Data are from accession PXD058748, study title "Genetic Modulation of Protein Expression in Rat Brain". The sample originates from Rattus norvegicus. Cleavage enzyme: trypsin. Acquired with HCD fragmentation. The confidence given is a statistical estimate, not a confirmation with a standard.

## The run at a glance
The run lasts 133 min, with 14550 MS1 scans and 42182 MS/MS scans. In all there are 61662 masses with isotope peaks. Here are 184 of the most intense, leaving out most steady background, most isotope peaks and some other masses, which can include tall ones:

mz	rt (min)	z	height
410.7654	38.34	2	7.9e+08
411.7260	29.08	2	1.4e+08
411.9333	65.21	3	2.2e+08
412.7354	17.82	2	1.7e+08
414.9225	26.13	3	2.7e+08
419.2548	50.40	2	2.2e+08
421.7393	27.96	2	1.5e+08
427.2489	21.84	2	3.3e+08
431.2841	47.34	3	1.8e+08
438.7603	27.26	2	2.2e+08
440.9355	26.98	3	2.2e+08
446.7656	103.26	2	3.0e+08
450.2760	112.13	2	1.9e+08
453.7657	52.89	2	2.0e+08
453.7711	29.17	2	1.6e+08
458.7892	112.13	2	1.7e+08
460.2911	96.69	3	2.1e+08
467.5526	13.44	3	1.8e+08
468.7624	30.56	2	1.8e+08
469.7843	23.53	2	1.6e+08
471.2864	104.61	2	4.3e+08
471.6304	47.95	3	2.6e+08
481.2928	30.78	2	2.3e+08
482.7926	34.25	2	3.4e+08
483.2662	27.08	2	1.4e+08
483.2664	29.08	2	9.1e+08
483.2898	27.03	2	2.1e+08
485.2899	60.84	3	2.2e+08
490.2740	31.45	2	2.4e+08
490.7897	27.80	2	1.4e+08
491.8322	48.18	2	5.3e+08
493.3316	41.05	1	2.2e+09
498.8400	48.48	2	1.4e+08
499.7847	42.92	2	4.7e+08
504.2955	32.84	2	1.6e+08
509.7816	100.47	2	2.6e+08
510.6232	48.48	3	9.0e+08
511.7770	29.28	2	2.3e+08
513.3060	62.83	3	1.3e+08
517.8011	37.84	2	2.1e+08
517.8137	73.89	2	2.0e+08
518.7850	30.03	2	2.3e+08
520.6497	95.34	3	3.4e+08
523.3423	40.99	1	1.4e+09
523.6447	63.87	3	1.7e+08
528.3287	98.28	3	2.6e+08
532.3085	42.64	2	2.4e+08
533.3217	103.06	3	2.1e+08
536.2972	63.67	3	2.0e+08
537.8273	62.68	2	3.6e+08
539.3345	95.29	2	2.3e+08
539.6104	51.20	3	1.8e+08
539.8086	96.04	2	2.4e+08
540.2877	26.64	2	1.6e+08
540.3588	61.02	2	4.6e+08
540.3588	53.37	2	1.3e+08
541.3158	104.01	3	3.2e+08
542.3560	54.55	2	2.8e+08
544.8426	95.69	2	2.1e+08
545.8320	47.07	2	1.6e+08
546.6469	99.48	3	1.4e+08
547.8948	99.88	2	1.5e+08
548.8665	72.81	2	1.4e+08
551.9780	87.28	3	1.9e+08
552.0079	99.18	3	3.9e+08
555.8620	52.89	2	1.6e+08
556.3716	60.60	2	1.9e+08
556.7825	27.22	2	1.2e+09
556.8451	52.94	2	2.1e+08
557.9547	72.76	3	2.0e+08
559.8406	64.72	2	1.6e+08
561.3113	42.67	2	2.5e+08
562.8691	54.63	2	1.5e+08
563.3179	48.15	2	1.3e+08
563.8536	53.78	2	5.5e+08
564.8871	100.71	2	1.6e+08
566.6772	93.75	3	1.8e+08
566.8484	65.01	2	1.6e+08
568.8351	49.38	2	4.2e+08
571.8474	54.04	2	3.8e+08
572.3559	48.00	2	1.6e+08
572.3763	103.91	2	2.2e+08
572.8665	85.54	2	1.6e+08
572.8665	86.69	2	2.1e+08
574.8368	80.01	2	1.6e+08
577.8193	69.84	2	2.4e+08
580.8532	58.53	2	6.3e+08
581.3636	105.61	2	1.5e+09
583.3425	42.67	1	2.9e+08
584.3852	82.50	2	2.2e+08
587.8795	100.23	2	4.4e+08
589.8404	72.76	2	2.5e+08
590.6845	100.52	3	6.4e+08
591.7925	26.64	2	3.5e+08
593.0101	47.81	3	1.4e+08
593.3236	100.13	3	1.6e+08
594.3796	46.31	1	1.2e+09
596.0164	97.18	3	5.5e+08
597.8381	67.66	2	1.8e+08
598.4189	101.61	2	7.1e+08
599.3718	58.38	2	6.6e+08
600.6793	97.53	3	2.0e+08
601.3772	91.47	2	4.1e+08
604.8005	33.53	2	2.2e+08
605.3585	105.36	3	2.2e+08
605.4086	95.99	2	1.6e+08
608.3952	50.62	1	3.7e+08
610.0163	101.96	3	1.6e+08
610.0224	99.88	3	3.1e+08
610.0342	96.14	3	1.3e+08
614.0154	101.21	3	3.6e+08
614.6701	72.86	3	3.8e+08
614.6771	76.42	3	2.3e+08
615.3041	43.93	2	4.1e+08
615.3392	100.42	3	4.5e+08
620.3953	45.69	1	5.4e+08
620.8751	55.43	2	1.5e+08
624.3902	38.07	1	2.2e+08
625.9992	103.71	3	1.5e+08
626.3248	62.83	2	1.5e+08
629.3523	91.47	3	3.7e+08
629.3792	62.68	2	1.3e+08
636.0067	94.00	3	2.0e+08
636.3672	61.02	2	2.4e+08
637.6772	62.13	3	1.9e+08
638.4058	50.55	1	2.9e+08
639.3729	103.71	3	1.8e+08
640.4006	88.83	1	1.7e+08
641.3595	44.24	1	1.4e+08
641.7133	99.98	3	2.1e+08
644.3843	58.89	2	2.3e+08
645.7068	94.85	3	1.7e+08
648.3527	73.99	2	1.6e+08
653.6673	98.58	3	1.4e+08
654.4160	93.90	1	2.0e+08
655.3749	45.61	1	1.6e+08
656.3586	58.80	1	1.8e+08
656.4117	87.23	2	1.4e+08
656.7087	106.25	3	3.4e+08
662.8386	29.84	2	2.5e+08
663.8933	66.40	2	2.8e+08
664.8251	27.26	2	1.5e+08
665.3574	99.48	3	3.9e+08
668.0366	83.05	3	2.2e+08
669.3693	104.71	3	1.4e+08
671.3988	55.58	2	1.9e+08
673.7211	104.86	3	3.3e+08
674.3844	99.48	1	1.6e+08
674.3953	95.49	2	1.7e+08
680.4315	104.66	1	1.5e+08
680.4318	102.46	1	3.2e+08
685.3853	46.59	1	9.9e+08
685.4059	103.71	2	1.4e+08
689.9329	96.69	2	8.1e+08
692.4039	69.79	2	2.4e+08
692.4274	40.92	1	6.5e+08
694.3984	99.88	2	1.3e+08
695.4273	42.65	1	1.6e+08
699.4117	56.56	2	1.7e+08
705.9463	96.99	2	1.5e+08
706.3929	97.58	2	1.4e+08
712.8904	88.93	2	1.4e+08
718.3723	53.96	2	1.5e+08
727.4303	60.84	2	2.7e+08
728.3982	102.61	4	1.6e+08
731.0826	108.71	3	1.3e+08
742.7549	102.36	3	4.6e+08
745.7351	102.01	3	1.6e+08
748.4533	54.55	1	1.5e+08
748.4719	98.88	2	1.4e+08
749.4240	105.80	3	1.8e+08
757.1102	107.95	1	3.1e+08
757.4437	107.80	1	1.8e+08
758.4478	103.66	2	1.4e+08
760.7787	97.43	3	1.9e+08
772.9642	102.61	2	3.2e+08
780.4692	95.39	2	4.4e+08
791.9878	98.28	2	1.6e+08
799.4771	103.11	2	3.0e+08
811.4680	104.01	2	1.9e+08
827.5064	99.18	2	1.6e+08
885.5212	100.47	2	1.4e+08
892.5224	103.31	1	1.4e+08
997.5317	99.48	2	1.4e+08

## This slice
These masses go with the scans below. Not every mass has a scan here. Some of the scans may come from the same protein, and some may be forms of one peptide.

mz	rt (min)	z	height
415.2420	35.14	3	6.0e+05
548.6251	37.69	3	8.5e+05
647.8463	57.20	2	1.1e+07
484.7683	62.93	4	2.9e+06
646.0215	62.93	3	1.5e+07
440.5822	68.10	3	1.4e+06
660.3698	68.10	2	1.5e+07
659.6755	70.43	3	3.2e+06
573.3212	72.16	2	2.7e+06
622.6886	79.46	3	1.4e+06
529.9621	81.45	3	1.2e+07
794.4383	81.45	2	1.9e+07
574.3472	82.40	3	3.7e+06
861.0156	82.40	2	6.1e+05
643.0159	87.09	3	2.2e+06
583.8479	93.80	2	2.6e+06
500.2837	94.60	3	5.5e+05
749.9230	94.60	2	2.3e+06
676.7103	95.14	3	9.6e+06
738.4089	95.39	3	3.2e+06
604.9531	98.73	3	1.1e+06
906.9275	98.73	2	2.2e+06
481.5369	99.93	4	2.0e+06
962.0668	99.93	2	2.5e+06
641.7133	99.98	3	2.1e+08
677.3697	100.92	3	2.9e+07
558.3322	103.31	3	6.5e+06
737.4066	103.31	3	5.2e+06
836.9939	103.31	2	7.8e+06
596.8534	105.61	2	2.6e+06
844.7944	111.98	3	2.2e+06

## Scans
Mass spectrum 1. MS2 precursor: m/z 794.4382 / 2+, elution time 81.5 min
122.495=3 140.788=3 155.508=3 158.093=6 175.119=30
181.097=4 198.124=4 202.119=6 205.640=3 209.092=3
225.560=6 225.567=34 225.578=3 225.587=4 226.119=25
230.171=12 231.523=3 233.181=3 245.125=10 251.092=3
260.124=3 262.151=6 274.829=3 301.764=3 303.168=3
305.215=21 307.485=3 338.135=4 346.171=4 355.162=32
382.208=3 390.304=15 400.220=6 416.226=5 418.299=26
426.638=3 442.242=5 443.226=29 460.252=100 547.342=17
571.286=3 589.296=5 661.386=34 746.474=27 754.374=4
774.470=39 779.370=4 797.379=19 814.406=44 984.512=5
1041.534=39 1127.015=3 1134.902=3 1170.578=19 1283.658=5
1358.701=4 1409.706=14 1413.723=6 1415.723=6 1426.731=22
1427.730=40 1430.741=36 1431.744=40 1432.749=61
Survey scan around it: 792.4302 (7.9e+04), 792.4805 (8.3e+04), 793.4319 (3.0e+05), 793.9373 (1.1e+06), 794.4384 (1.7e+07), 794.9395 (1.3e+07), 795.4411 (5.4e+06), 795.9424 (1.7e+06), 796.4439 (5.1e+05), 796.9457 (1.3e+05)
Sequence: [+304.2071]-LEGGLPQEPTSR
Confidence in the match: firm
Other candidates: nothing close
Peak annotations: y1-NH3 at 158.093 | y1 at 175.119 | PQ-CO internal at 198.124 | PQ internal at 226.119 | y2-NH3 at 245.125 | y2 at 262.151 | cleaved tag at 305.215 | y3-NH3 at 346.171 | PQE internal at 355.162 | a1 at 390.304 | b1 at 418.299 | y4-H2O at 442.242 | y4-NH3 at 443.226 | y4 at 460.252 | b2 at 547.342 | y5-H2O at 571.286 | y5 at 589.296 | b4 at 661.386 | a5 at 746.474 | b5 at 774.470 | y7-NH3 at 797.379 | y7 at 814.406 | y9 at 984.512 | y10 at 1041.534 | y11 at 1170.578

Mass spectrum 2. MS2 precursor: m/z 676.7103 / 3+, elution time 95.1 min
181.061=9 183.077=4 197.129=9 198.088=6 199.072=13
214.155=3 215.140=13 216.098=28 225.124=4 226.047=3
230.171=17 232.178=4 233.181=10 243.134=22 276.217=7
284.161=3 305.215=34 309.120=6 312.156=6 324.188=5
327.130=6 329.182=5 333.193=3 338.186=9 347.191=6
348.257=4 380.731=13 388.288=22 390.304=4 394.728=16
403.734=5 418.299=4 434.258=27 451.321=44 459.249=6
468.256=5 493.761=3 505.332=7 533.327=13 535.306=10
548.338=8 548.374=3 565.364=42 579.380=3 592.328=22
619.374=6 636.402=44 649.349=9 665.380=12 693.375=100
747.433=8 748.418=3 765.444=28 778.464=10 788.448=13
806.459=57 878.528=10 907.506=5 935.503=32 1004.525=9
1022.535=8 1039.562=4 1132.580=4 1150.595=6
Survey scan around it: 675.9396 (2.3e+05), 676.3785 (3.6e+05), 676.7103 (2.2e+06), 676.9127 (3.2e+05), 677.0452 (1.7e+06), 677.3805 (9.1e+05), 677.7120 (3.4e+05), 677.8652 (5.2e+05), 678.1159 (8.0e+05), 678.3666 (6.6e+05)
Sequence: [+304.2071]-ETGTLESQLEANK[+304.2071]
Confidence in the match: firm
Other candidates: nothing close
Peak annotations: TL-H2O internal at 197.129 | SQ-H2O internal at 198.088 | TL internal at 215.140 | SQ internal at 216.098 | LE-H2O internal at 225.124 | LE internal at 243.134 | cleaved tag at 305.215 | SQL internal at 329.182 | b1 at 434.258 | y1 at 451.321 | b2 at 535.306 | y2-NH3 at 548.338 | y2 at 565.364 | b3 at 592.328 | y3-NH3 at 619.374 | y3 at 636.402 | a4 at 665.380 | b4 at 693.375 | y4-H2O at 747.433 | y4-NH3 at 748.418 | y4 at 765.444 | a5 at 778.464 | b5-H2O at 788.448 | b5 at 806.459 | y5 at 878.528 | a6 at 907.506 | b6 at 935.503 | b7-H2O at 1004.525 | b7 at 1022.535 | b8-H2O at 1132.580 | b8 at 1150.595

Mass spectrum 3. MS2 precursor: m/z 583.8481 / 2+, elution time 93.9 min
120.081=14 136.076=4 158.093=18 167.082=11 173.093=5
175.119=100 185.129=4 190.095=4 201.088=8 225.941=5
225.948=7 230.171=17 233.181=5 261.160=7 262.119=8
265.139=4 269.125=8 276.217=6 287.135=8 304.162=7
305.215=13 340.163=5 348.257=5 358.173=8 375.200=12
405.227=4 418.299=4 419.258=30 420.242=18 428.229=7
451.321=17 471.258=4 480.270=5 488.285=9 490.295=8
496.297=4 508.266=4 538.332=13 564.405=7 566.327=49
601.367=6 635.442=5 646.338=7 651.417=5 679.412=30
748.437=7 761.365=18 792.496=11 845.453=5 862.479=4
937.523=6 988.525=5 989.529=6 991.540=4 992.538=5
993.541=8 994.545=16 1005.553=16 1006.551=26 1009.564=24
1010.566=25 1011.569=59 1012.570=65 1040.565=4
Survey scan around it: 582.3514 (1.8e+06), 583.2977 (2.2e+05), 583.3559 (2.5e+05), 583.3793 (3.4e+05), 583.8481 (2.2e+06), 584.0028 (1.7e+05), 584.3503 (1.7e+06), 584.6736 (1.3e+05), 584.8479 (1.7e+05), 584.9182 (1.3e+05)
Sequence: [+304.2071]-NFLLAER
Confidence in the match: firm
Other candidates: nothing close
Peak annotations: imm F at 120.081 | y1-NH3 at 158.093 | y1 at 175.119 | y2-NH3 at 287.135 | y2 at 304.162 | cleaved tag at 305.215 | y3-NH3 at 358.173 | y3 at 375.200 | b1 at 419.258 | y4-NH3 at 471.258 | y4 at 488.285 | a2 at 538.332 | b2 at 566.327 | y5 at 601.367 | a3 at 651.417 | b3 at 679.412 | y6 at 748.437 | b4 at 792.496

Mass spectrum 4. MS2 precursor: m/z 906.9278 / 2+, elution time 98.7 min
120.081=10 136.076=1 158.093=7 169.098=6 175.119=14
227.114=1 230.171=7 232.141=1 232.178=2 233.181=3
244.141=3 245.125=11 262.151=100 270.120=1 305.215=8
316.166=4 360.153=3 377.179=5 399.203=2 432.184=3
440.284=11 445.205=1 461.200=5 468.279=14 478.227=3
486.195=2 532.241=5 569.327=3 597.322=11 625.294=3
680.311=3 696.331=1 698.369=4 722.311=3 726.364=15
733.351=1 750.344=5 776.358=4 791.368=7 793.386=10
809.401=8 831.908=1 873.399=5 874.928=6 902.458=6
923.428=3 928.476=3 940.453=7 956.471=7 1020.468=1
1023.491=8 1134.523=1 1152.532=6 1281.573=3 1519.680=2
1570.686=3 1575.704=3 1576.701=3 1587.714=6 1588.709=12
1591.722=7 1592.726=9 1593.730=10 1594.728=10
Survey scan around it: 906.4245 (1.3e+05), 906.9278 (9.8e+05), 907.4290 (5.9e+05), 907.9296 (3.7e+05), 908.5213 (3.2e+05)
Sequence: [+304.2071]-YEEM[+15.9949]FPAFTDSR
Confidence in the match: firm
Other candidates: nothing close
Peak annotations: imm F at 120.081 | imm Y at 136.076 | y1-NH3 at 158.093 | PA internal at 169.098 | y1 at 175.119 | y2-H2O at 244.141 | y2-NH3 at 245.125 | y2 at 262.151 | cleaved tag at 305.215 | FPA internal at 316.166 | y3-NH3 at 360.153 | y3 at 377.179 | a1 at 440.284 | y4-NH3 at 461.200 | b1 at 468.279 | y4 at 478.227 | PAFTD internal at 532.241 | a2 at 569.327 | b2 at 597.322 | y5 at 625.294 | y6 at 696.331 | a3 at 698.369 | b3 at 726.364 | y7-NH3 at 776.358 | y7 at 793.386 | b4-CH4SO at 809.401 | b4 at 873.399 | prec-CH4SO²⁺ at 874.928 | y8-NH3 at 923.428 | y8 at 940.453 | b5-CH4SO at 956.471 | b5 at 1020.468 | y9-CH4SO at 1023.491 | y10-CH4SO at 1152.532 | y11-CH4SO at 1281.573

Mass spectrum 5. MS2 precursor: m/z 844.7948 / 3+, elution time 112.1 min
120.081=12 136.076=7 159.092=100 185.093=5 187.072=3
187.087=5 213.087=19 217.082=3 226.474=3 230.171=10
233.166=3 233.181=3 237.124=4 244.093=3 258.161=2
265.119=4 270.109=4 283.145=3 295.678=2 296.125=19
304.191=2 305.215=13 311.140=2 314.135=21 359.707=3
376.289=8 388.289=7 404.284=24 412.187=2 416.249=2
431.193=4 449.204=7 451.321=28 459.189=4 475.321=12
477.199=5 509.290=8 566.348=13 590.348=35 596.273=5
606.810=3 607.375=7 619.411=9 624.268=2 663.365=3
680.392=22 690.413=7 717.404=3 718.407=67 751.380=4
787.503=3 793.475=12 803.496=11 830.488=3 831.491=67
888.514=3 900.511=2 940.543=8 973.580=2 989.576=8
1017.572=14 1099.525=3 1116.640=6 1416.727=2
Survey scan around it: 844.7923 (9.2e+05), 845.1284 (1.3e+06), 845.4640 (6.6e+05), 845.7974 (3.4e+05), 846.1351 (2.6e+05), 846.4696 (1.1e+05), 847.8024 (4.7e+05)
Sequence: [+304.2071]-VADQLWVPDTYFLNDK[+304.2071]
Confidence in the match: firm
Other candidates: nothing close
Peak annotations: imm F at 120.081 | imm Y at 136.076 | imm W at 159.092 | PD-CO internal at 185.093 | AD internal at 187.072 | PD internal at 213.087 | DT internal at 217.082 | TY-CO internal at 237.124 | DQ internal at 244.093 | TY internal at 265.119 | YF-CO internal at 283.145 | PDT-H2O internal at 296.125 | cleaved tag at 305.215 | YF internal at 311.140 | PDT internal at 314.135 | a1 at 376.289 | b1 at 404.284 | TYF internal at 412.187 | y1 at 451.321 | b2 at 475.321 | PDTY internal at 477.199 | y2 at 566.348 | b3 at 590.348 | PDTYF internal at 624.268 | y3-NH3 at 663.365 | y3 at 680.392 | a4 at 690.413 | b4 at 718.407 | y4 at 793.475 | a5 at 803.496 | b5 at 831.491 | y5 at 940.543 | a6 at 989.576 | b6 at 1017.572 | b7 at 1116.640 | y9 at 1416.727

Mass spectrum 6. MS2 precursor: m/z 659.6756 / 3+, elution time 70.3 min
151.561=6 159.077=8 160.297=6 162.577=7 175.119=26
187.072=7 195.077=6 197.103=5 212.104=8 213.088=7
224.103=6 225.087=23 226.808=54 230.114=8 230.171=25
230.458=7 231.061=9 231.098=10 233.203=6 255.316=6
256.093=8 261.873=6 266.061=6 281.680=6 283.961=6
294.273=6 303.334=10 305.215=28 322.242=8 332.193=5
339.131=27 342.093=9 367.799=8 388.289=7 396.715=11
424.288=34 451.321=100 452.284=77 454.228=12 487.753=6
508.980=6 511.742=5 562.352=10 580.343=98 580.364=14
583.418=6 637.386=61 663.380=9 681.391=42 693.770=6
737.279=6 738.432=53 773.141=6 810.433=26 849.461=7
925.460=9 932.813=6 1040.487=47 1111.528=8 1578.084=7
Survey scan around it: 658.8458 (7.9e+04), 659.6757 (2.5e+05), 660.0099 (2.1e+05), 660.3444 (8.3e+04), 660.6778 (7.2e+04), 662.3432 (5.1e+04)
Sequence: [+304.2071]-FQTEDDAQTGEK[+304.2071]
Confidence in the match: firm
Other candidates: nothing close
Peak annotations: TG internal at 159.077 | DA internal at 187.072 | QT-H2O internal at 212.104 | TE-H2O internal at 213.088 | QT internal at 230.114 | DD internal at 231.061 | TE internal at 231.098 | y2-H2O²⁺ at 281.680 | cleaved tag at 305.215 | a1 at 424.288 | y1 at 451.321 | b1 at 452.284 | y2-H2O at 562.352 | b2 at 580.343 | y2 at 580.364 | y3 at 637.386 | b3-H2O at 663.380 | b3 at 681.391 | y4 at 738.432 | b4 at 810.433 | y5-NH3 at 849.461 | b5 at 925.460 | b6 at 1040.487 | b7 at 1111.528

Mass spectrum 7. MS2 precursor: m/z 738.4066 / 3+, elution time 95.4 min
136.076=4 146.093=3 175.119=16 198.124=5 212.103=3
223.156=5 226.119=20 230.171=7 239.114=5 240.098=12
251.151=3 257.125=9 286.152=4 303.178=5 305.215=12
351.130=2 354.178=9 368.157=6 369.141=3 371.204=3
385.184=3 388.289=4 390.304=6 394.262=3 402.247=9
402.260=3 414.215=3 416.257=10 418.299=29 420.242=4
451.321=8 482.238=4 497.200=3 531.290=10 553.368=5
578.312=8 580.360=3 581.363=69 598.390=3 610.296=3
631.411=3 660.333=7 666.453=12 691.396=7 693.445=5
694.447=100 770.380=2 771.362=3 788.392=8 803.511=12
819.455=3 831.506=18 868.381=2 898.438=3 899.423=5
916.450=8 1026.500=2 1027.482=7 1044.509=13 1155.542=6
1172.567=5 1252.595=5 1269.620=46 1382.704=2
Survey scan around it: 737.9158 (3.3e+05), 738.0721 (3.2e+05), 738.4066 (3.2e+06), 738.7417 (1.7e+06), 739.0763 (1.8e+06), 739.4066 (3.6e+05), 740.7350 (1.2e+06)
Sequence: [+304.2071]-LYLHIPQQQQEEVQR
Confidence in the match: firm
Other candidates: nothing close
Peak annotations: imm Y at 136.076 | y1 at 175.119 | PQ-CO internal at 198.124 | LH-CO internal at 223.156 | PQ internal at 226.119 | LH internal at 251.151 | QQ internal at 257.125 | y2-NH3 at 286.152 | y2 at 303.178 | cleaved tag at 305.215 | PQQ internal at 354.178 | QQQ internal at 385.184 | a1 at 390.304 | y3 at 402.247 | YLH internal at 414.215 | b4²⁺ at 416.257 | b1 at 418.299 | PQQQ internal at 482.238 | y4 at 531.290 | a2 at 553.368 | b2 at 581.363 | PQQQQ internal at 610.296 | y5 at 660.333 | a3 at 666.453 | b3 at 694.447 | y6-H2O at 770.380 | y6-NH3 at 771.362 | y6 at 788.392 | a4 at 803.511 | b4 at 831.506 | y7-H2O at 898.438 | y7-NH3 at 899.423 | y7 at 916.450 | y8-H2O at 1026.500 | y8-NH3 at 1027.482 | y8 at 1044.509 | y9-NH3 at 1155.542 | y9 at 1172.567 | y10-NH3 at 1252.595 | y10 at 1269.620 | y11 at 1382.704

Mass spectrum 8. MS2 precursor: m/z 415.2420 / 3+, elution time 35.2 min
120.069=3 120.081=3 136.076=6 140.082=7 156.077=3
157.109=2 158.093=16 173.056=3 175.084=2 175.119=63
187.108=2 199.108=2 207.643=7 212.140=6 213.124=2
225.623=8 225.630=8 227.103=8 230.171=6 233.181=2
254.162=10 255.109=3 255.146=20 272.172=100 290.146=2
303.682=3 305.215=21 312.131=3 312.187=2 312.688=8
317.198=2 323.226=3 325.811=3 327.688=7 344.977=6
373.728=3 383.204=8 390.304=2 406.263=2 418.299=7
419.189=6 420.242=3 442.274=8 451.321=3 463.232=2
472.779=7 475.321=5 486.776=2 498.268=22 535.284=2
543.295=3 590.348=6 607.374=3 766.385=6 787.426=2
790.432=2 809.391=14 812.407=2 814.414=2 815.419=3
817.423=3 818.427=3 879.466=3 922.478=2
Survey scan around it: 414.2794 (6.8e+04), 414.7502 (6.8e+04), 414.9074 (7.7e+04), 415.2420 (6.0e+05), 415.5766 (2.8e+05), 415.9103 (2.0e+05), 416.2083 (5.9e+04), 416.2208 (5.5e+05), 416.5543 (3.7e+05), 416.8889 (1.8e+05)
Sequence: [+304.2071]-LGDRPEPR
Confidence in the match: firm
Other candidates: nothing close
Peak annotations: y1-H2O at 157.109 | y1-NH3 at 158.093 | GD internal at 173.056 | y1 at 175.119 | PE-CO internal at 199.108 | PE internal at 227.103 | y2-H2O at 254.162 | y2-NH3 at 255.146 | y2 at 272.172 | cleaved tag at 305.215 | y5²⁺ at 327.688 | b4²⁺ at 373.728 | y3-H2O at 383.204 | a1 at 390.304 | b1 at 418.299 | b2 at 475.321 | b6²⁺ at 486.776 | y4 at 498.268 | b3 at 590.348 | y7-NH3 at 809.391

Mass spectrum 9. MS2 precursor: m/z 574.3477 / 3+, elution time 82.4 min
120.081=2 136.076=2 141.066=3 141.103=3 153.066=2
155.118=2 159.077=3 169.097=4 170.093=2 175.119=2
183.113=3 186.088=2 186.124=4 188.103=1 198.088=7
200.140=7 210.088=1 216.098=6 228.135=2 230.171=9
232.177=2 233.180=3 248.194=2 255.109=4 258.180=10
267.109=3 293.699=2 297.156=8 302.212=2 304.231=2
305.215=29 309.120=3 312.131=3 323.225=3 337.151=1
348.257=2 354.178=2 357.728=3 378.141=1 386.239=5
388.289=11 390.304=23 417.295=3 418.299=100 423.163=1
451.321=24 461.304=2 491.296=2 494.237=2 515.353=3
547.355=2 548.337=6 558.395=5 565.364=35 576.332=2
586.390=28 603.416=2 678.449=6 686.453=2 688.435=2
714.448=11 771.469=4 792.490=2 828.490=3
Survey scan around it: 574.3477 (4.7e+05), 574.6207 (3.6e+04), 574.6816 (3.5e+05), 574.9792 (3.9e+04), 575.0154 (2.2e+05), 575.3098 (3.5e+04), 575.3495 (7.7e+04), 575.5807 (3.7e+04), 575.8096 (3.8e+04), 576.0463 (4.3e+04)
Sequence: [+304.2071]-IPAQGGTNINK[+304.2071]
Confidence in the match: firm
Other candidates: nothing close
Peak annotations: GT-H2O internal at 141.066 | PA-CO internal at 141.103 | GT internal at 159.077 | PA internal at 169.097 | QG internal at 186.088 | TN-CO internal at 188.103 | TN-H2O internal at 198.088 | NI-CO internal at 200.140 | TN internal at 216.098 | NI internal at 228.135 | PAQ internal at 297.156 | cleaved tag at 305.215 | PAQG internal at 354.178 | a1 at 390.304 | b1 at 418.299 | y1 at 451.321 | b2 at 515.353 | y2-H2O at 547.355 | y2-NH3 at 548.337 | a3 at 558.395 | y2 at 565.364 | b3 at 586.390 | y3 at 678.449 | a4 at 686.453 | b4 at 714.448 | b5 at 771.469 | y4 at 792.490 | b6 at 828.490

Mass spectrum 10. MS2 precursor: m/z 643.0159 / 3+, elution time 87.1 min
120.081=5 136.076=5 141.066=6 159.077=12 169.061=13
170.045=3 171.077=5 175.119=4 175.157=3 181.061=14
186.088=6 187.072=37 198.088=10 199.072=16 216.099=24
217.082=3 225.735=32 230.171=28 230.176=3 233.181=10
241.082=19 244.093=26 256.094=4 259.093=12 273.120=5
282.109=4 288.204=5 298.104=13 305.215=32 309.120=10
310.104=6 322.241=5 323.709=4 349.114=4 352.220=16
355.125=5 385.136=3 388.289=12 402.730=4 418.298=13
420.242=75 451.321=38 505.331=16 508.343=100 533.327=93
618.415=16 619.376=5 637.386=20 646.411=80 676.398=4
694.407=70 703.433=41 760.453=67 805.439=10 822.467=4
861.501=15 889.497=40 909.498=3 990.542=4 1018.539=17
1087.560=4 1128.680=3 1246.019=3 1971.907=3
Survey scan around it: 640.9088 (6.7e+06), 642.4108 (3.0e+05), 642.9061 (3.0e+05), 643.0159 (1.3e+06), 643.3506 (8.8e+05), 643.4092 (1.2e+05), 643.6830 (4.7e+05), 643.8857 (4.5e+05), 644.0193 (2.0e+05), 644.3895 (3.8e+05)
Sequence: [+304.2071]-DLLGGEESQGEGK[+304.2071]
Confidence in the match: firm
Other candidates: nothing close
Peak annotations: GE-CO internal at 159.077 | GE-H2O internal at 169.061 | QG internal at 186.088 | GE internal at 187.072 | SQ-H2O internal at 198.088 | ES-H2O internal at 199.072 | SQ internal at 216.099 | ES internal at 217.082 | EE-H2O internal at 241.082 | GGE internal at 244.093 | EE internal at 259.093 | SQG internal at 273.120 | cleaved tag at 305.215 | y5-H2O²⁺ at 402.730 | b1 at 420.242 | y1 at 451.321 | a2 at 505.331 | y2 at 508.343 | b2 at 533.327 | a3 at 618.415 | y3-H2O at 619.376 | y3 at 637.386 | b3 at 646.411 | y4-H2O at 676.398 | y4 at 694.407 | b4 at 703.433 | b5 at 760.453 | y5-NH3 at 805.439 | y5 at 822.467 | a6 at 861.501 | b6 at 889.497 | y6 at 909.498 | a7 at 990.542 | b7 at 1018.539 | b8-H2O at 1087.560

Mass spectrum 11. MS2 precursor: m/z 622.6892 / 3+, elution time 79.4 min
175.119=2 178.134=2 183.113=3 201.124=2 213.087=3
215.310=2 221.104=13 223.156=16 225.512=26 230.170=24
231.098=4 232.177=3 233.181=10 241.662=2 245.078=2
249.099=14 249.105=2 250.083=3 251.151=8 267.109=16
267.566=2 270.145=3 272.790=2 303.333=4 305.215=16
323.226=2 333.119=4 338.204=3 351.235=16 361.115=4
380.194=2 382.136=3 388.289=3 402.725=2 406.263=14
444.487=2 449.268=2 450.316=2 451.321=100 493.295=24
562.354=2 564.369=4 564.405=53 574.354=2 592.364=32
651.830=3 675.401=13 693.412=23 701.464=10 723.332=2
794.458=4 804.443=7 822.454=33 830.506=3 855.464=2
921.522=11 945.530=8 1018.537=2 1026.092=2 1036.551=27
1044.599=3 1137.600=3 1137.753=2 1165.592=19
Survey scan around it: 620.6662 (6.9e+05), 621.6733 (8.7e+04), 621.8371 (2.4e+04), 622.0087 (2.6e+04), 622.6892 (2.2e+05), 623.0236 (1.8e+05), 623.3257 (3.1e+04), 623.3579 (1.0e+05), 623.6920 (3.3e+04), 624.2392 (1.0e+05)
Sequence: [+304.2071]-TSVTEVDEHIK[+304.2071]
Confidence in the match: firm
Other candidates: nothing close
Peak annotations: VT-H2O internal at 183.113 | VT internal at 201.124 | TE-H2O internal at 213.087 | HI-CO internal at 223.156 | TE internal at 231.098 | DE internal at 245.078 | EH-H2O internal at 249.099 | HI internal at 251.151 | EH internal at 267.109 | cleaved tag at 305.215 | y3²⁺ at 351.235 | EHI internal at 380.194 | DEH internal at 382.136 | b1 at 406.263 | y1 at 451.321 | b2 at 493.295 | a3 at 564.369 | y2 at 564.405 | b3-H2O at 574.354 | b3 at 592.364 | b9²⁺ at 651.830 | b4-H2O at 675.401 | b4 at 693.412 | y3 at 701.464 | a5 at 794.458 | b5-H2O at 804.443 | b5 at 822.454 | y4 at 830.506 | b6 at 921.522 | y5 at 945.530 | b7-H2O at 1018.537 | b7 at 1036.551 | y6 at 1044.599 | a8 at 1137.600 | b8 at 1165.592

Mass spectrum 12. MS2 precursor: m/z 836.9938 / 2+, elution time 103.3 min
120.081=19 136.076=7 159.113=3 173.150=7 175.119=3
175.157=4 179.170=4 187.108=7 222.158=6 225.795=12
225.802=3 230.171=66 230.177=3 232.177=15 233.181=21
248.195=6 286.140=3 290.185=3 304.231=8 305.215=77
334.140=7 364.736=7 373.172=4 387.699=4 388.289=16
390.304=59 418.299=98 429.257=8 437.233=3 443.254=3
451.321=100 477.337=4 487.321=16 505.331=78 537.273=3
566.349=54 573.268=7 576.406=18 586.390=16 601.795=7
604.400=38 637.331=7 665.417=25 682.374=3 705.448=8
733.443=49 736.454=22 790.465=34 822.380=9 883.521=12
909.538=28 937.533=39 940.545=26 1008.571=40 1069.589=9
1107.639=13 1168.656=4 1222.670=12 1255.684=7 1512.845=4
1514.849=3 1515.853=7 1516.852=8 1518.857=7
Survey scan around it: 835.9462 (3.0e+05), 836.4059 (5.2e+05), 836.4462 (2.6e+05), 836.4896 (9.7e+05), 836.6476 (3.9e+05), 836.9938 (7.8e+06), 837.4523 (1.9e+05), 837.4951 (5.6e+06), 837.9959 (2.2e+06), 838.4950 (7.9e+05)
Sequence: [+304.2071]-LSVEGFAVDK[+304.2071]
Confidence in the match: firm
Other candidates: nothing close
Peak annotations: imm F at 120.081 | SV-CO internal at 159.113 | SV internal at 187.108 | VEG internal at 286.140 | cleaved tag at 305.215 | EGF internal at 334.140 | SVEG internal at 373.172 | a1 at 390.304 | b1 at 418.299 | y1 at 451.321 | a2 at 477.337 | b2-H2O at 487.321 | b2 at 505.331 | y2 at 566.349 | a3 at 576.406 | b3-H2O at 586.390 | b3 at 604.400 | y3 at 665.417 | a4 at 705.448 | b4 at 733.443 | y4 at 736.454 | b5 at 790.465 | y5 at 883.521 | a6 at 909.538 | b6 at 937.533 | y6 at 940.545 | b7 at 1008.571 | y7 at 1069.589 | b8 at 1107.639 | y8 at 1168.656 | b9 at 1222.670 | y9 at 1255.684

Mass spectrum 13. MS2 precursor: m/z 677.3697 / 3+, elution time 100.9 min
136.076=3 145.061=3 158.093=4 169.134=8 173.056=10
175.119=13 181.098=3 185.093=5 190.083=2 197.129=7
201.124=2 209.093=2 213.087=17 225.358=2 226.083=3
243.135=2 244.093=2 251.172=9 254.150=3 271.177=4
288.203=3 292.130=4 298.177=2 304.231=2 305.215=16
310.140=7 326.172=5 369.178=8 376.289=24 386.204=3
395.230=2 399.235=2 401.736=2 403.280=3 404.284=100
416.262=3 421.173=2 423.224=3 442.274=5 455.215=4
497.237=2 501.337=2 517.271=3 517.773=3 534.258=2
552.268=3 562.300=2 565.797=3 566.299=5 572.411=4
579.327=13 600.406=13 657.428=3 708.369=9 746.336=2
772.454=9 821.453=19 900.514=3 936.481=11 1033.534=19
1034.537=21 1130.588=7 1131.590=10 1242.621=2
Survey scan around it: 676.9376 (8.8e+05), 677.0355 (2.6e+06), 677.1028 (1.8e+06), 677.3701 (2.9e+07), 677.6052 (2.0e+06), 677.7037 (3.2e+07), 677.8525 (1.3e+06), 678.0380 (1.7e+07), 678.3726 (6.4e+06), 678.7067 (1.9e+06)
Sequence: [+304.2071]-VPVGDQPPDIEYQIR
Confidence in the match: firm
Other candidates: nothing close
Peak annotations: imm Y at 136.076 | GD-CO internal at 145.061 | y1-NH3 at 158.093 | PV-CO internal at 169.134 | GD internal at 173.056 | y1 at 175.119 | PD-CO internal at 185.093 | PV internal at 197.129 | PD internal at 213.087 | IE internal at 243.135 | DQ internal at 244.093 | PVG internal at 254.150 | y2-NH3 at 271.177 | y2 at 288.203 | YQ internal at 292.130 | cleaved tag at 305.215 | PPD internal at 310.140 | PDI internal at 326.172 | PVGD internal at 369.178 | a1 at 376.289 | y3-NH3 at 399.235 | b1 at 404.284 | y3 at 416.262 | EYQ internal at 421.173 | PPDI internal at 423.224 | PDIE internal at 455.215 | PVGDQ internal at 497.237 | b2 at 501.337 | y8²⁺ at 517.271 | y8²⁺ isotope at 517.773 | IEYQ internal at 534.258 | PPDIE internal at 552.268 | y4-NH3 at 562.300 | y9²⁺ at 565.797 | a3 at 572.411 | y4 at 579.327 | b3 at 600.406 | b4 at 657.428 | y5 at 708.369 | PDIEYQ internal at 746.336 | b5 at 772.454 | y6 at 821.453 | b6 at 900.514 | y7 at 936.481 | y8 at 1033.534 | y8 isotope at 1034.537 | y9 at 1130.588

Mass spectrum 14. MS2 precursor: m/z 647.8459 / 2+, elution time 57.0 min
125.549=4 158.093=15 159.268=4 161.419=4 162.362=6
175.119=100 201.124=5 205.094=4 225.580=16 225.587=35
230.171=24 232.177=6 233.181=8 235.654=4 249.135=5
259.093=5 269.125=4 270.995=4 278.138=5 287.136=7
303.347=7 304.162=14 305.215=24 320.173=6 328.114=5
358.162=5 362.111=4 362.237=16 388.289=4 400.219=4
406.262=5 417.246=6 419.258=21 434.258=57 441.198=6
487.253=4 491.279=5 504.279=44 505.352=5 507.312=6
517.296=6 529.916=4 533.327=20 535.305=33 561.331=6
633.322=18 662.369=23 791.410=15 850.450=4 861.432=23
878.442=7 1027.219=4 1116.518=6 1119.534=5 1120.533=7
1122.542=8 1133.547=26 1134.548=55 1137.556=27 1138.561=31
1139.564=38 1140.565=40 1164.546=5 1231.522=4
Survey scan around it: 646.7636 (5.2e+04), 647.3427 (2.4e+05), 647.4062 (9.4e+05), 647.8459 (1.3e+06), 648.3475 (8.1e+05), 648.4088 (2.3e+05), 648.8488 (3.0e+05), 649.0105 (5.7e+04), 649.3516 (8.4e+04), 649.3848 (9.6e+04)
Sequence: [+304.2071]-EVEESLER
Confidence in the match: good
Other candidates: nothing close
Peak annotations: y1-NH3 at 158.093 | y1 at 175.119 | y2-NH3 at 287.136 | y2 at 304.162 | cleaved tag at 305.215 | VEE internal at 358.162 | y3-NH3 at 400.219 | a1 at 406.262 | y3 at 417.246 | b1 at 434.258 | y4-NH3 at 487.253 | y4 at 504.279 | b2 at 533.327 | y5 at 633.322 | b3 at 662.369 | b4 at 791.410 | a5 at 850.450 | y7 at 861.432 | b5 at 878.442

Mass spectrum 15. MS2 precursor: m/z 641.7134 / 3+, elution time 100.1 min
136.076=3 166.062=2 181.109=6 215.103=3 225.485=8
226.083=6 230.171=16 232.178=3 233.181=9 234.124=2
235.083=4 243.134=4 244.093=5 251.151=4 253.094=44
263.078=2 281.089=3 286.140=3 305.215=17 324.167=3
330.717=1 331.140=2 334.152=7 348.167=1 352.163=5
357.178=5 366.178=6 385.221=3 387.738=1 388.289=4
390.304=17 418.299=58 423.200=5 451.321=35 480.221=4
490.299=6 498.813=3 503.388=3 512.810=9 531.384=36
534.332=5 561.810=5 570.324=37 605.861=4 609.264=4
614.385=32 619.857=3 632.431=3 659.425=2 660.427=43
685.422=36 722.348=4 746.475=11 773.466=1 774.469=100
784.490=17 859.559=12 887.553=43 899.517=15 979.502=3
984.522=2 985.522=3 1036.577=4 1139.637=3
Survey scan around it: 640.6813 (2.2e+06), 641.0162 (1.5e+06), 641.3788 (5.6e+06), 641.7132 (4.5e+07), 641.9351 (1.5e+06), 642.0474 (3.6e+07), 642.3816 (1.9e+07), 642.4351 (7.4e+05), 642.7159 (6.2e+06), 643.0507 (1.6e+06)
Sequence: [+304.2071]-IIENLHDVAYK[+304.2071]
Confidence in the match: firm
Other candidates: nothing close
Peak annotations: imm Y at 136.076 | DV internal at 215.103 | EN-H2O internal at 226.083 | IE internal at 243.134 | EN internal at 244.093 | LH internal at 251.151 | HD internal at 253.094 | DVA internal at 286.140 | cleaved tag at 305.215 | HDV internal at 352.163 | IEN internal at 357.178 | LHD internal at 366.178 | a1 at 390.304 | b1 at 418.299 | HDVA internal at 423.200 | y1 at 451.321 | NLHD internal at 480.221 | a2 at 503.388 | b6²⁺ at 512.810 | b2 at 531.384 | b7-NH3²⁺ at 561.810 | b7²⁺ at 570.324 | y2 at 614.385 | b8²⁺ at 619.857 | a3 at 632.431 | b3 at 660.427 | y3 at 685.422 | a4 at 746.475 | b4 at 774.469 | y4 at 784.490 | a5 at 859.559 | b5 at 887.553 | y5 at 899.517 | y6 at 1036.577 | b7 at 1139.637

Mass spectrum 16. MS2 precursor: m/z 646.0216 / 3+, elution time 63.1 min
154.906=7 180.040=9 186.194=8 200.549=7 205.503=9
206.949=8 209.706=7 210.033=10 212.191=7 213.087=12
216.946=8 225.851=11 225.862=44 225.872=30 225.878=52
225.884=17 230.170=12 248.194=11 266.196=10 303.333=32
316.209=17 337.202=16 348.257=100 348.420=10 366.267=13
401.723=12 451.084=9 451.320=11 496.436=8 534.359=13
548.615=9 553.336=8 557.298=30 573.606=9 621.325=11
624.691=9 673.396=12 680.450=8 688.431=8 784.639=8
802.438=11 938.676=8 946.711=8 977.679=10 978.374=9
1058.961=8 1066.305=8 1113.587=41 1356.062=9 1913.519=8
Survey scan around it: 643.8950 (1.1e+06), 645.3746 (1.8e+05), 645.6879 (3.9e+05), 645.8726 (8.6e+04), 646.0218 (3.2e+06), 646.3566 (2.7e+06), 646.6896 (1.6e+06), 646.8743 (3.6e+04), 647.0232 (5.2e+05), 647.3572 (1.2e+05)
Sequence: [+304.2071]-RPDEVPDAGPM[+15.9949]K[+304.2071]
Confidence in the match: good
Other candidates: nothing close
Peak annotations: b3²⁺ at 337.202 | b4²⁺ at 401.723 | y1 at 451.320 | y2-CH4SO at 534.359 | b7²⁺ at 557.298 | b9²⁺ at 621.325 | prec-CH4SO³⁺ at 624.691 | b3 at 673.396 | y4-CH4SO at 688.431 | b4 at 802.438 | b7 at 1113.587

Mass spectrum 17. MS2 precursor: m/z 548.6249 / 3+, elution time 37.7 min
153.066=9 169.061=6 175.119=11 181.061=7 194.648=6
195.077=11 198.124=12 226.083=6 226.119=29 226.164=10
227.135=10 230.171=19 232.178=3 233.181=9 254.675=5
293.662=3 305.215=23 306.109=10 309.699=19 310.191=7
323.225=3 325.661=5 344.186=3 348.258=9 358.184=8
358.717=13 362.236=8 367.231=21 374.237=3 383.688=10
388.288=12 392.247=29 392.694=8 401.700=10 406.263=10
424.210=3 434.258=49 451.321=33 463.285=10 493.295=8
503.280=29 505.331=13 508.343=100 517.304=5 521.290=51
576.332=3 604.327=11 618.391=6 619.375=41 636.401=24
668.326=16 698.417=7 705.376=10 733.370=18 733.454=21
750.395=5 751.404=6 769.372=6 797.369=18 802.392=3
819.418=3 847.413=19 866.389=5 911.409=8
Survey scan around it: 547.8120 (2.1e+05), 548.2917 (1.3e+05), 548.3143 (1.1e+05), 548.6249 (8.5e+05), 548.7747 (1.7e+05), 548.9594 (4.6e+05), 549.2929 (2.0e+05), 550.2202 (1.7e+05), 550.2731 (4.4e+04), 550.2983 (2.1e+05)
Sequence: [+304.2071]-ESM[+15.9949]ENPQGK[+304.2071]
Confidence in the match: firm
Other candidates: nothing close
Peak annotations: PQ-CO internal at 198.124 | PQ internal at 226.119 | y1²⁺ at 226.164 | y2²⁺ at 254.675 | cleaved tag at 305.215 | y3-NH3²⁺ at 310.191 | y4-NH3²⁺ at 358.717 | y4²⁺ at 367.231 | a1 at 406.263 | b1 at 434.258 | y1 at 451.321 | a2 at 493.295 | b2-H2O at 503.280 | y2 at 508.343 | b2 at 521.290 | b3-CH4SO at 604.327 | y3-H2O at 618.391 | y3-NH3 at 619.375 | y3 at 636.401 | b3 at 668.326 | b4-CH4SO at 733.370 | y4 at 733.454 | a4 at 769.372 | b4 at 797.369 | b5-CH4SO at 847.413 | b5 at 911.409

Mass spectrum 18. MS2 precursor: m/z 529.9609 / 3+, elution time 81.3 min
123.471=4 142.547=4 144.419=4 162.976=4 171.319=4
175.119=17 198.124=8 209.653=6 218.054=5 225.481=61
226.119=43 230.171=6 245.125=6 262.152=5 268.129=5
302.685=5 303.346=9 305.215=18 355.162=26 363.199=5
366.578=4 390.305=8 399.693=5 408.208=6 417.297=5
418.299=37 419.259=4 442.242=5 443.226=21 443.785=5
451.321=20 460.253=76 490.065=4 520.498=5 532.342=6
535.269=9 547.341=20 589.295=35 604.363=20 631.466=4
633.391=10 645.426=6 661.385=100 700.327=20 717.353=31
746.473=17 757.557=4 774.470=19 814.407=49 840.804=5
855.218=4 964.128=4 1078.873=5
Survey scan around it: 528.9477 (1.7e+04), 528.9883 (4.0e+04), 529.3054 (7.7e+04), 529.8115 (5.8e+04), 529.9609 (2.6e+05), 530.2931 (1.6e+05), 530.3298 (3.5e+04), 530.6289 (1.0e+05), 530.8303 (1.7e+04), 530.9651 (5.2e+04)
Same neutral mass as scan 1, in a different charge state and at about the same time. The peaks in common include scan 1's b2, b4, b5, y1, y2, y4, y5 and y7.
Sequence: [+304.2071]-LEGGLPQEPTSR
Confidence in the match: firm
Other candidates: nothing close
Peak annotations: y1 at 175.119 | PQ-CO internal at 198.124 | PQ internal at 226.119 | y2-NH3 at 245.125 | y2 at 262.152 | cleaved tag at 305.215 | PQE internal at 355.162 | y3 at 363.199 | a1 at 390.305 | b1 at 418.299 | y4-H2O at 442.242 | y4-NH3 at 443.226 | y4 at 460.253 | b2 at 547.341 | y5 at 589.295 | b3 at 604.363 | a4 at 633.391 | b4 at 661.385 | y6-NH3 at 700.327 | y6 at 717.353 | a5 at 746.473 | b5 at 774.470 | y7 at 814.407

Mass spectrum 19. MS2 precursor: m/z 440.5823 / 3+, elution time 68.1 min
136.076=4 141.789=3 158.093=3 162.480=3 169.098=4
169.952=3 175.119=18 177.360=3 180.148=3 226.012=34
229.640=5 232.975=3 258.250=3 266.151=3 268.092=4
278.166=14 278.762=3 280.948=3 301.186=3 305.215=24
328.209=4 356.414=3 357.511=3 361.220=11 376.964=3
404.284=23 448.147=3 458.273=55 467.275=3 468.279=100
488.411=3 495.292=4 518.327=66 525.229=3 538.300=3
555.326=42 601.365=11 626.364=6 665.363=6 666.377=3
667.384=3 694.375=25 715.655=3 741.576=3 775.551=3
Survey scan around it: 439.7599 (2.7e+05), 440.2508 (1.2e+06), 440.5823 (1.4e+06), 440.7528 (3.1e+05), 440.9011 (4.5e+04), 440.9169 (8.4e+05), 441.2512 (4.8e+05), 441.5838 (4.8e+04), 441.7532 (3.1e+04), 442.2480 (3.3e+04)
Sequence: [+304.2071]-YPEAPPSVR
Confidence in the match: firm
Other candidates: nothing close
Peak annotations: imm Y at 136.076 | y1-NH3 at 158.093 | AP internal at 169.098 | y1 at 175.119 | y4²⁺ at 229.640 | APP internal at 266.151 | y5²⁺ at 278.166 | cleaved tag at 305.215 | y3 at 361.220 | y4 at 458.273 | b1 at 468.279 | y5-NH3 at 538.300 | y5 at 555.326 | y6 at 626.364 | a3 at 666.377 | b3 at 694.375

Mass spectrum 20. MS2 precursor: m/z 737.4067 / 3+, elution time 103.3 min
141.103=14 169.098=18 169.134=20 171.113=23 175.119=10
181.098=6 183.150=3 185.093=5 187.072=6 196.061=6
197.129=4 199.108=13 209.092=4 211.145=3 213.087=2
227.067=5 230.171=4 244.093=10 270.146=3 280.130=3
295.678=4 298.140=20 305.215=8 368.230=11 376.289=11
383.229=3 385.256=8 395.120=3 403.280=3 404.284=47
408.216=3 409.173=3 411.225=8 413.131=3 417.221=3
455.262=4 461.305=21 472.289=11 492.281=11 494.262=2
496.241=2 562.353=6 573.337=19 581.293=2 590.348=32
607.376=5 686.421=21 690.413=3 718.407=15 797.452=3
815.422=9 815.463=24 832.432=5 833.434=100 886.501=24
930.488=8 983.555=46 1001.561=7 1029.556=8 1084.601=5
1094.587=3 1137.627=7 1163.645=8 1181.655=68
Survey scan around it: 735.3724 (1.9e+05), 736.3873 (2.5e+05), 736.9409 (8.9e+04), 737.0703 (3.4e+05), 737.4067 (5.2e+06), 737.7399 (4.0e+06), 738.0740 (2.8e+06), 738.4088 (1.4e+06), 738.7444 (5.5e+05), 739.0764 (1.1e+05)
Sequence: [+304.2071]-VGEQDPVPTPAELTSPIR
Confidence in the match: firm
Other candidates: nothing close
Peak annotations: PA-CO internal at 141.103 | PA internal at 169.098 | PV-CO internal at 169.134 | PT-CO internal at 171.113 | y1 at 175.119 | PT-H2O internal at 181.098 | PI-CO internal at 183.150 | SP internal at 185.093 | GE internal at 187.072 | PV internal at 197.129 | PT internal at 199.108 | PI internal at 211.145 | DP internal at 213.087 | QD internal at 244.093 | TPA internal at 270.146 | PAE-H2O internal at 280.130 | PAE internal at 298.140 | cleaved tag at 305.215 | y3-NH3 at 368.230 | a1 at 376.289 | y3 at 385.256 | b1 at 404.284 | PAEL internal at 411.225 | y4-NH3 at 455.262 | b2 at 461.305 | y4 at 472.289 | y9²⁺ at 492.281 | PTPAE internal at 496.241 | a3 at 562.353 | y5 at 573.337 | b3 at 590.348 | y6 at 686.421 | a4 at 690.413 | b4 at 718.407 | y7-H2O at 797.452 | b5-H2O at 815.422 | y7 at 815.463 | b5 at 833.434 | y8 at 886.501 | b6 at 930.488 | y9 at 983.555 | a7 at 1001.561 | b7 at 1029.556 | y10 at 1084.601 | y11-H2O at 1163.645 | y11 at 1181.655

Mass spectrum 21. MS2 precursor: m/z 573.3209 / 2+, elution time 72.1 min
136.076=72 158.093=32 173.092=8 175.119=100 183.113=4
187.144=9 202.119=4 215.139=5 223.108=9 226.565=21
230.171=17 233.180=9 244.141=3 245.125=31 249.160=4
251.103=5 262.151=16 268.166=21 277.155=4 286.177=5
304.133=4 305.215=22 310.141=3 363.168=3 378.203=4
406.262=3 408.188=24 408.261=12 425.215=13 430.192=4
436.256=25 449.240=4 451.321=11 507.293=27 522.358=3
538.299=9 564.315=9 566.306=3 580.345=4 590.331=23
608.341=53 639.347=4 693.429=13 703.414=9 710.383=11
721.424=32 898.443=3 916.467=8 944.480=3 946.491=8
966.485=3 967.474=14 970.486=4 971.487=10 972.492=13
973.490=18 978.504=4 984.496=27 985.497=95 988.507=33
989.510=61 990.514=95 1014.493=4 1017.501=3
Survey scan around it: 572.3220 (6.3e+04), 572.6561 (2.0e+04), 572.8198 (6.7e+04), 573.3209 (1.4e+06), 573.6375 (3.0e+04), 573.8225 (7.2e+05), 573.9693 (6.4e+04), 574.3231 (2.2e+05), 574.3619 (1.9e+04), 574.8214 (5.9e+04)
Sequence: [+304.2071]-MATLYSR
Confidence in the match: firm
Other candidates: nothing close
Peak annotations: imm Y at 136.076 | y1-NH3 at 158.093 | AT internal at 173.092 | y1 at 175.119 | TL-CO internal at 187.144 | TL internal at 215.139 | YS-CO internal at 223.108 | y2-H2O at 244.141 | y2-NH3 at 245.125 | LY-CO internal at 249.160 | YS internal at 251.103 | y2 at 262.151 | ATL-H2O internal at 268.166 | LY internal at 277.155 | ATL internal at 286.177 | cleaved tag at 305.215 | TLY internal at 378.203 | y3-NH3 at 408.188 | a1 at 408.261 | y3 at 425.215 | b1 at 436.256 | ATLY internal at 449.240 | b2 at 507.293 | y4 at 538.299 | prec-H2O²⁺ at 564.315 | a3 at 580.345 | b3-H2O at 590.331 | b3 at 608.341 | y5 at 639.347 | a4 at 693.429 | b4-H2O at 703.414 | y6 at 710.383 | b4 at 721.424

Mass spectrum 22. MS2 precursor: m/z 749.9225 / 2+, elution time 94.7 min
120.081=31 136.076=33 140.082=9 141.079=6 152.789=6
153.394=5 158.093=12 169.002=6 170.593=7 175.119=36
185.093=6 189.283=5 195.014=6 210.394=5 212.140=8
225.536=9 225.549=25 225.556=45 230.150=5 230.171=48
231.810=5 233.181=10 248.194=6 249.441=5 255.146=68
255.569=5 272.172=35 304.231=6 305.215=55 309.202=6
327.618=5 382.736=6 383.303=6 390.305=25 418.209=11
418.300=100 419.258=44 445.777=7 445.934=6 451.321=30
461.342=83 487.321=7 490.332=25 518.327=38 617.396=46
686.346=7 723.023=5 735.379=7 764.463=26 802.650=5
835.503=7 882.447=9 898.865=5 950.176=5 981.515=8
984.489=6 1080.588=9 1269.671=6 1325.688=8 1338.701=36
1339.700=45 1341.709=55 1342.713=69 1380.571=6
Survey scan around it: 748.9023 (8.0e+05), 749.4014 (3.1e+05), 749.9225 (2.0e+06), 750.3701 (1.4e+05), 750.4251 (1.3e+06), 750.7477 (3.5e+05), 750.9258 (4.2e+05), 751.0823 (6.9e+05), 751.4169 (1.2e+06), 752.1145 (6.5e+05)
Sequence: [+304.2071]-NVVFATGAYPR
Confidence in the match: firm
Other candidates: nothing close
Peak annotations: imm F at 120.081 | imm Y at 136.076 | y1-NH3 at 158.093 | y1 at 175.119 | y2-NH3 at 255.146 | y2 at 272.172 | cleaved tag at 305.215 | y3-NH3 at 418.209 | b1 at 419.258 | a2 at 490.332 | b2 at 518.327 | b3 at 617.396 | y7 at 735.379 | b4 at 764.463 | b5 at 835.503 | y8 at 882.447 | y9 at 981.515 | y10 at 1080.588

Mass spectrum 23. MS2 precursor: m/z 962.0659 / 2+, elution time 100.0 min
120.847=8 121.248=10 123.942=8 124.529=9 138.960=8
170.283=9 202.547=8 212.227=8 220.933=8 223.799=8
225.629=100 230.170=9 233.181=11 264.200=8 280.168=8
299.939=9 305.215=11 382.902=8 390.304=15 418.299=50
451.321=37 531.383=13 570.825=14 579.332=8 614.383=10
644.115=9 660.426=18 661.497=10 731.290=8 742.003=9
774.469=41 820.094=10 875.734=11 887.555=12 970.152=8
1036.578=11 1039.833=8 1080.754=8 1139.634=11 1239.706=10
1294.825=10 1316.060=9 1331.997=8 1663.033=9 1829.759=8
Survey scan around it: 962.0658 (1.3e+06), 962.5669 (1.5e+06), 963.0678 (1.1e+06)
Same neutral mass as scan 15, in a different charge state and at about the same time. Shared peaks include scan 15's b2, b3, b4, b5, b7, y1, y2 and y6.
Sequence: [+304.2071]-IIENLHDVAYK[+304.2071]
Confidence in the match: firm
Other candidates: nothing close
Peak annotations: cleaved tag at 305.215 | a1 at 390.304 | b1 at 418.299 | y1 at 451.321 | b2 at 531.383 | y2 at 614.383 | b3 at 660.426 | b4 at 774.469 | b5 at 887.555 | y6 at 1036.578 | b7 at 1139.634

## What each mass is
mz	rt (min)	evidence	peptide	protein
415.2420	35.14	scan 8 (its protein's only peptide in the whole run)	[+304.2071]-LGDRPEPR	Jph3 (rests on one peptide)
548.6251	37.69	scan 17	[+304.2071]-ESM[+15.9949]ENPQGK[+304.2071]	Camsap2
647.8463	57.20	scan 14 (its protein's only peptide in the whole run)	[+304.2071]-EVEESLER	Maea (rests on one peptide)
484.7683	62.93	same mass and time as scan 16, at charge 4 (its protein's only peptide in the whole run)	[+304.2071]-RPDEVPDAGPM[+15.9949]K[+304.2071]	Nptn (rests on one peptide)
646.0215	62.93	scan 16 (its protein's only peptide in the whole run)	[+304.2071]-RPDEVPDAGPM[+15.9949]K[+304.2071]	Nptn (rests on one peptide)
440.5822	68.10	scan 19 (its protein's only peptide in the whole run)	[+304.2071]-YPEAPPSVR	Ube2v2 (rests on one peptide)
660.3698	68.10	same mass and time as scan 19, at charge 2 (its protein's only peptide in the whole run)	[+304.2071]-YPEAPPSVR	Ube2v2 (rests on one peptide)
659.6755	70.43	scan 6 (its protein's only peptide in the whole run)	[+304.2071]-FQTEDDAQTGEK[+304.2071]	Scrib (rests on one peptide)
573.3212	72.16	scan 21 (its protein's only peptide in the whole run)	[+304.2071]-MATLYSR	Ptgds (rests on one peptide)
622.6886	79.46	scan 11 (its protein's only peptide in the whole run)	[+304.2071]-TSVTEVDEHIK[+304.2071]	Unc13c (rests on one peptide)
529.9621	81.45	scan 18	[+304.2071]-LEGGLPQEPTSR	Add1
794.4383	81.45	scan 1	[+304.2071]-LEGGLPQEPTSR	Add1
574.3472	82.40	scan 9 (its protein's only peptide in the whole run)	[+304.2071]-IPAQGGTNINK[+304.2071]	Itih4 (rests on one peptide)
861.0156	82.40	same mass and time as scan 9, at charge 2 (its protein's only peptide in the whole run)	[+304.2071]-IPAQGGTNINK[+304.2071]	Itih4 (rests on one peptide)
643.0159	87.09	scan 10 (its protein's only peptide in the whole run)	[+304.2071]-DLLGGEESQGEGK[+304.2071]	Cdr2l (rests on one peptide)
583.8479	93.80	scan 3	[+304.2071]-NFLLAER	Rptor
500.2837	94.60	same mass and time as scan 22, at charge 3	[+304.2071]-NVVFATGAYPR	Gabrb3
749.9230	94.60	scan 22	[+304.2071]-NVVFATGAYPR	Gabrb3
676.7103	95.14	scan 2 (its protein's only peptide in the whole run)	[+304.2071]-ETGTLESQLEANK[+304.2071]	Spta1 (rests on one peptide)
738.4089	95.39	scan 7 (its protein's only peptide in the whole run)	[+304.2071]-LYLHIPQQQQEEVQR	Nradd (rests on one peptide)
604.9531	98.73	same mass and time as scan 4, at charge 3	[+304.2071]-YEEM[+15.9949]FPAFTDSR	Napb
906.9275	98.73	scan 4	[+304.2071]-YEEM[+15.9949]FPAFTDSR	Napb
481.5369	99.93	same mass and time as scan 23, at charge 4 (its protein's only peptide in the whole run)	[+304.2071]-IIENLHDVAYK[+304.2071]	Uqcrc2 (rests on one peptide)
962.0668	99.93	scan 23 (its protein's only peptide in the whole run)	[+304.2071]-IIENLHDVAYK[+304.2071]	Uqcrc2 (rests on one peptide)
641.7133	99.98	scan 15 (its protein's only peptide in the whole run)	[+304.2071]-IIENLHDVAYK[+304.2071]	Uqcrc2 (rests on one peptide)
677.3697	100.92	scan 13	[+304.2071]-VPVGDQPPDIEYQIR	Dnm3
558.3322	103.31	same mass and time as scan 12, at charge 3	[+304.2071]-LSVEGFAVDK[+304.2071]	Npepps
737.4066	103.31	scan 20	[+304.2071]-VGEQDPVPTPAELTSPIR	Sorbs1
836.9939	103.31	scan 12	[+304.2071]-LSVEGFAVDK[+304.2071]	Npepps
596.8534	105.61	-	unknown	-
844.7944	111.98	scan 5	[+304.2071]-VADQLWVPDTYFLNDK[+304.2071]	Gabrb3 (or a close relative)

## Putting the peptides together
- Scans 5 and 22: 2 peptides of Gamma-aminobutyric acid receptor subunit beta-3 (Gabrb3, P63079). These scans cover residues 112-127 and 222-232 of its 473 residues. 1 of the peptides could also come from a close relative.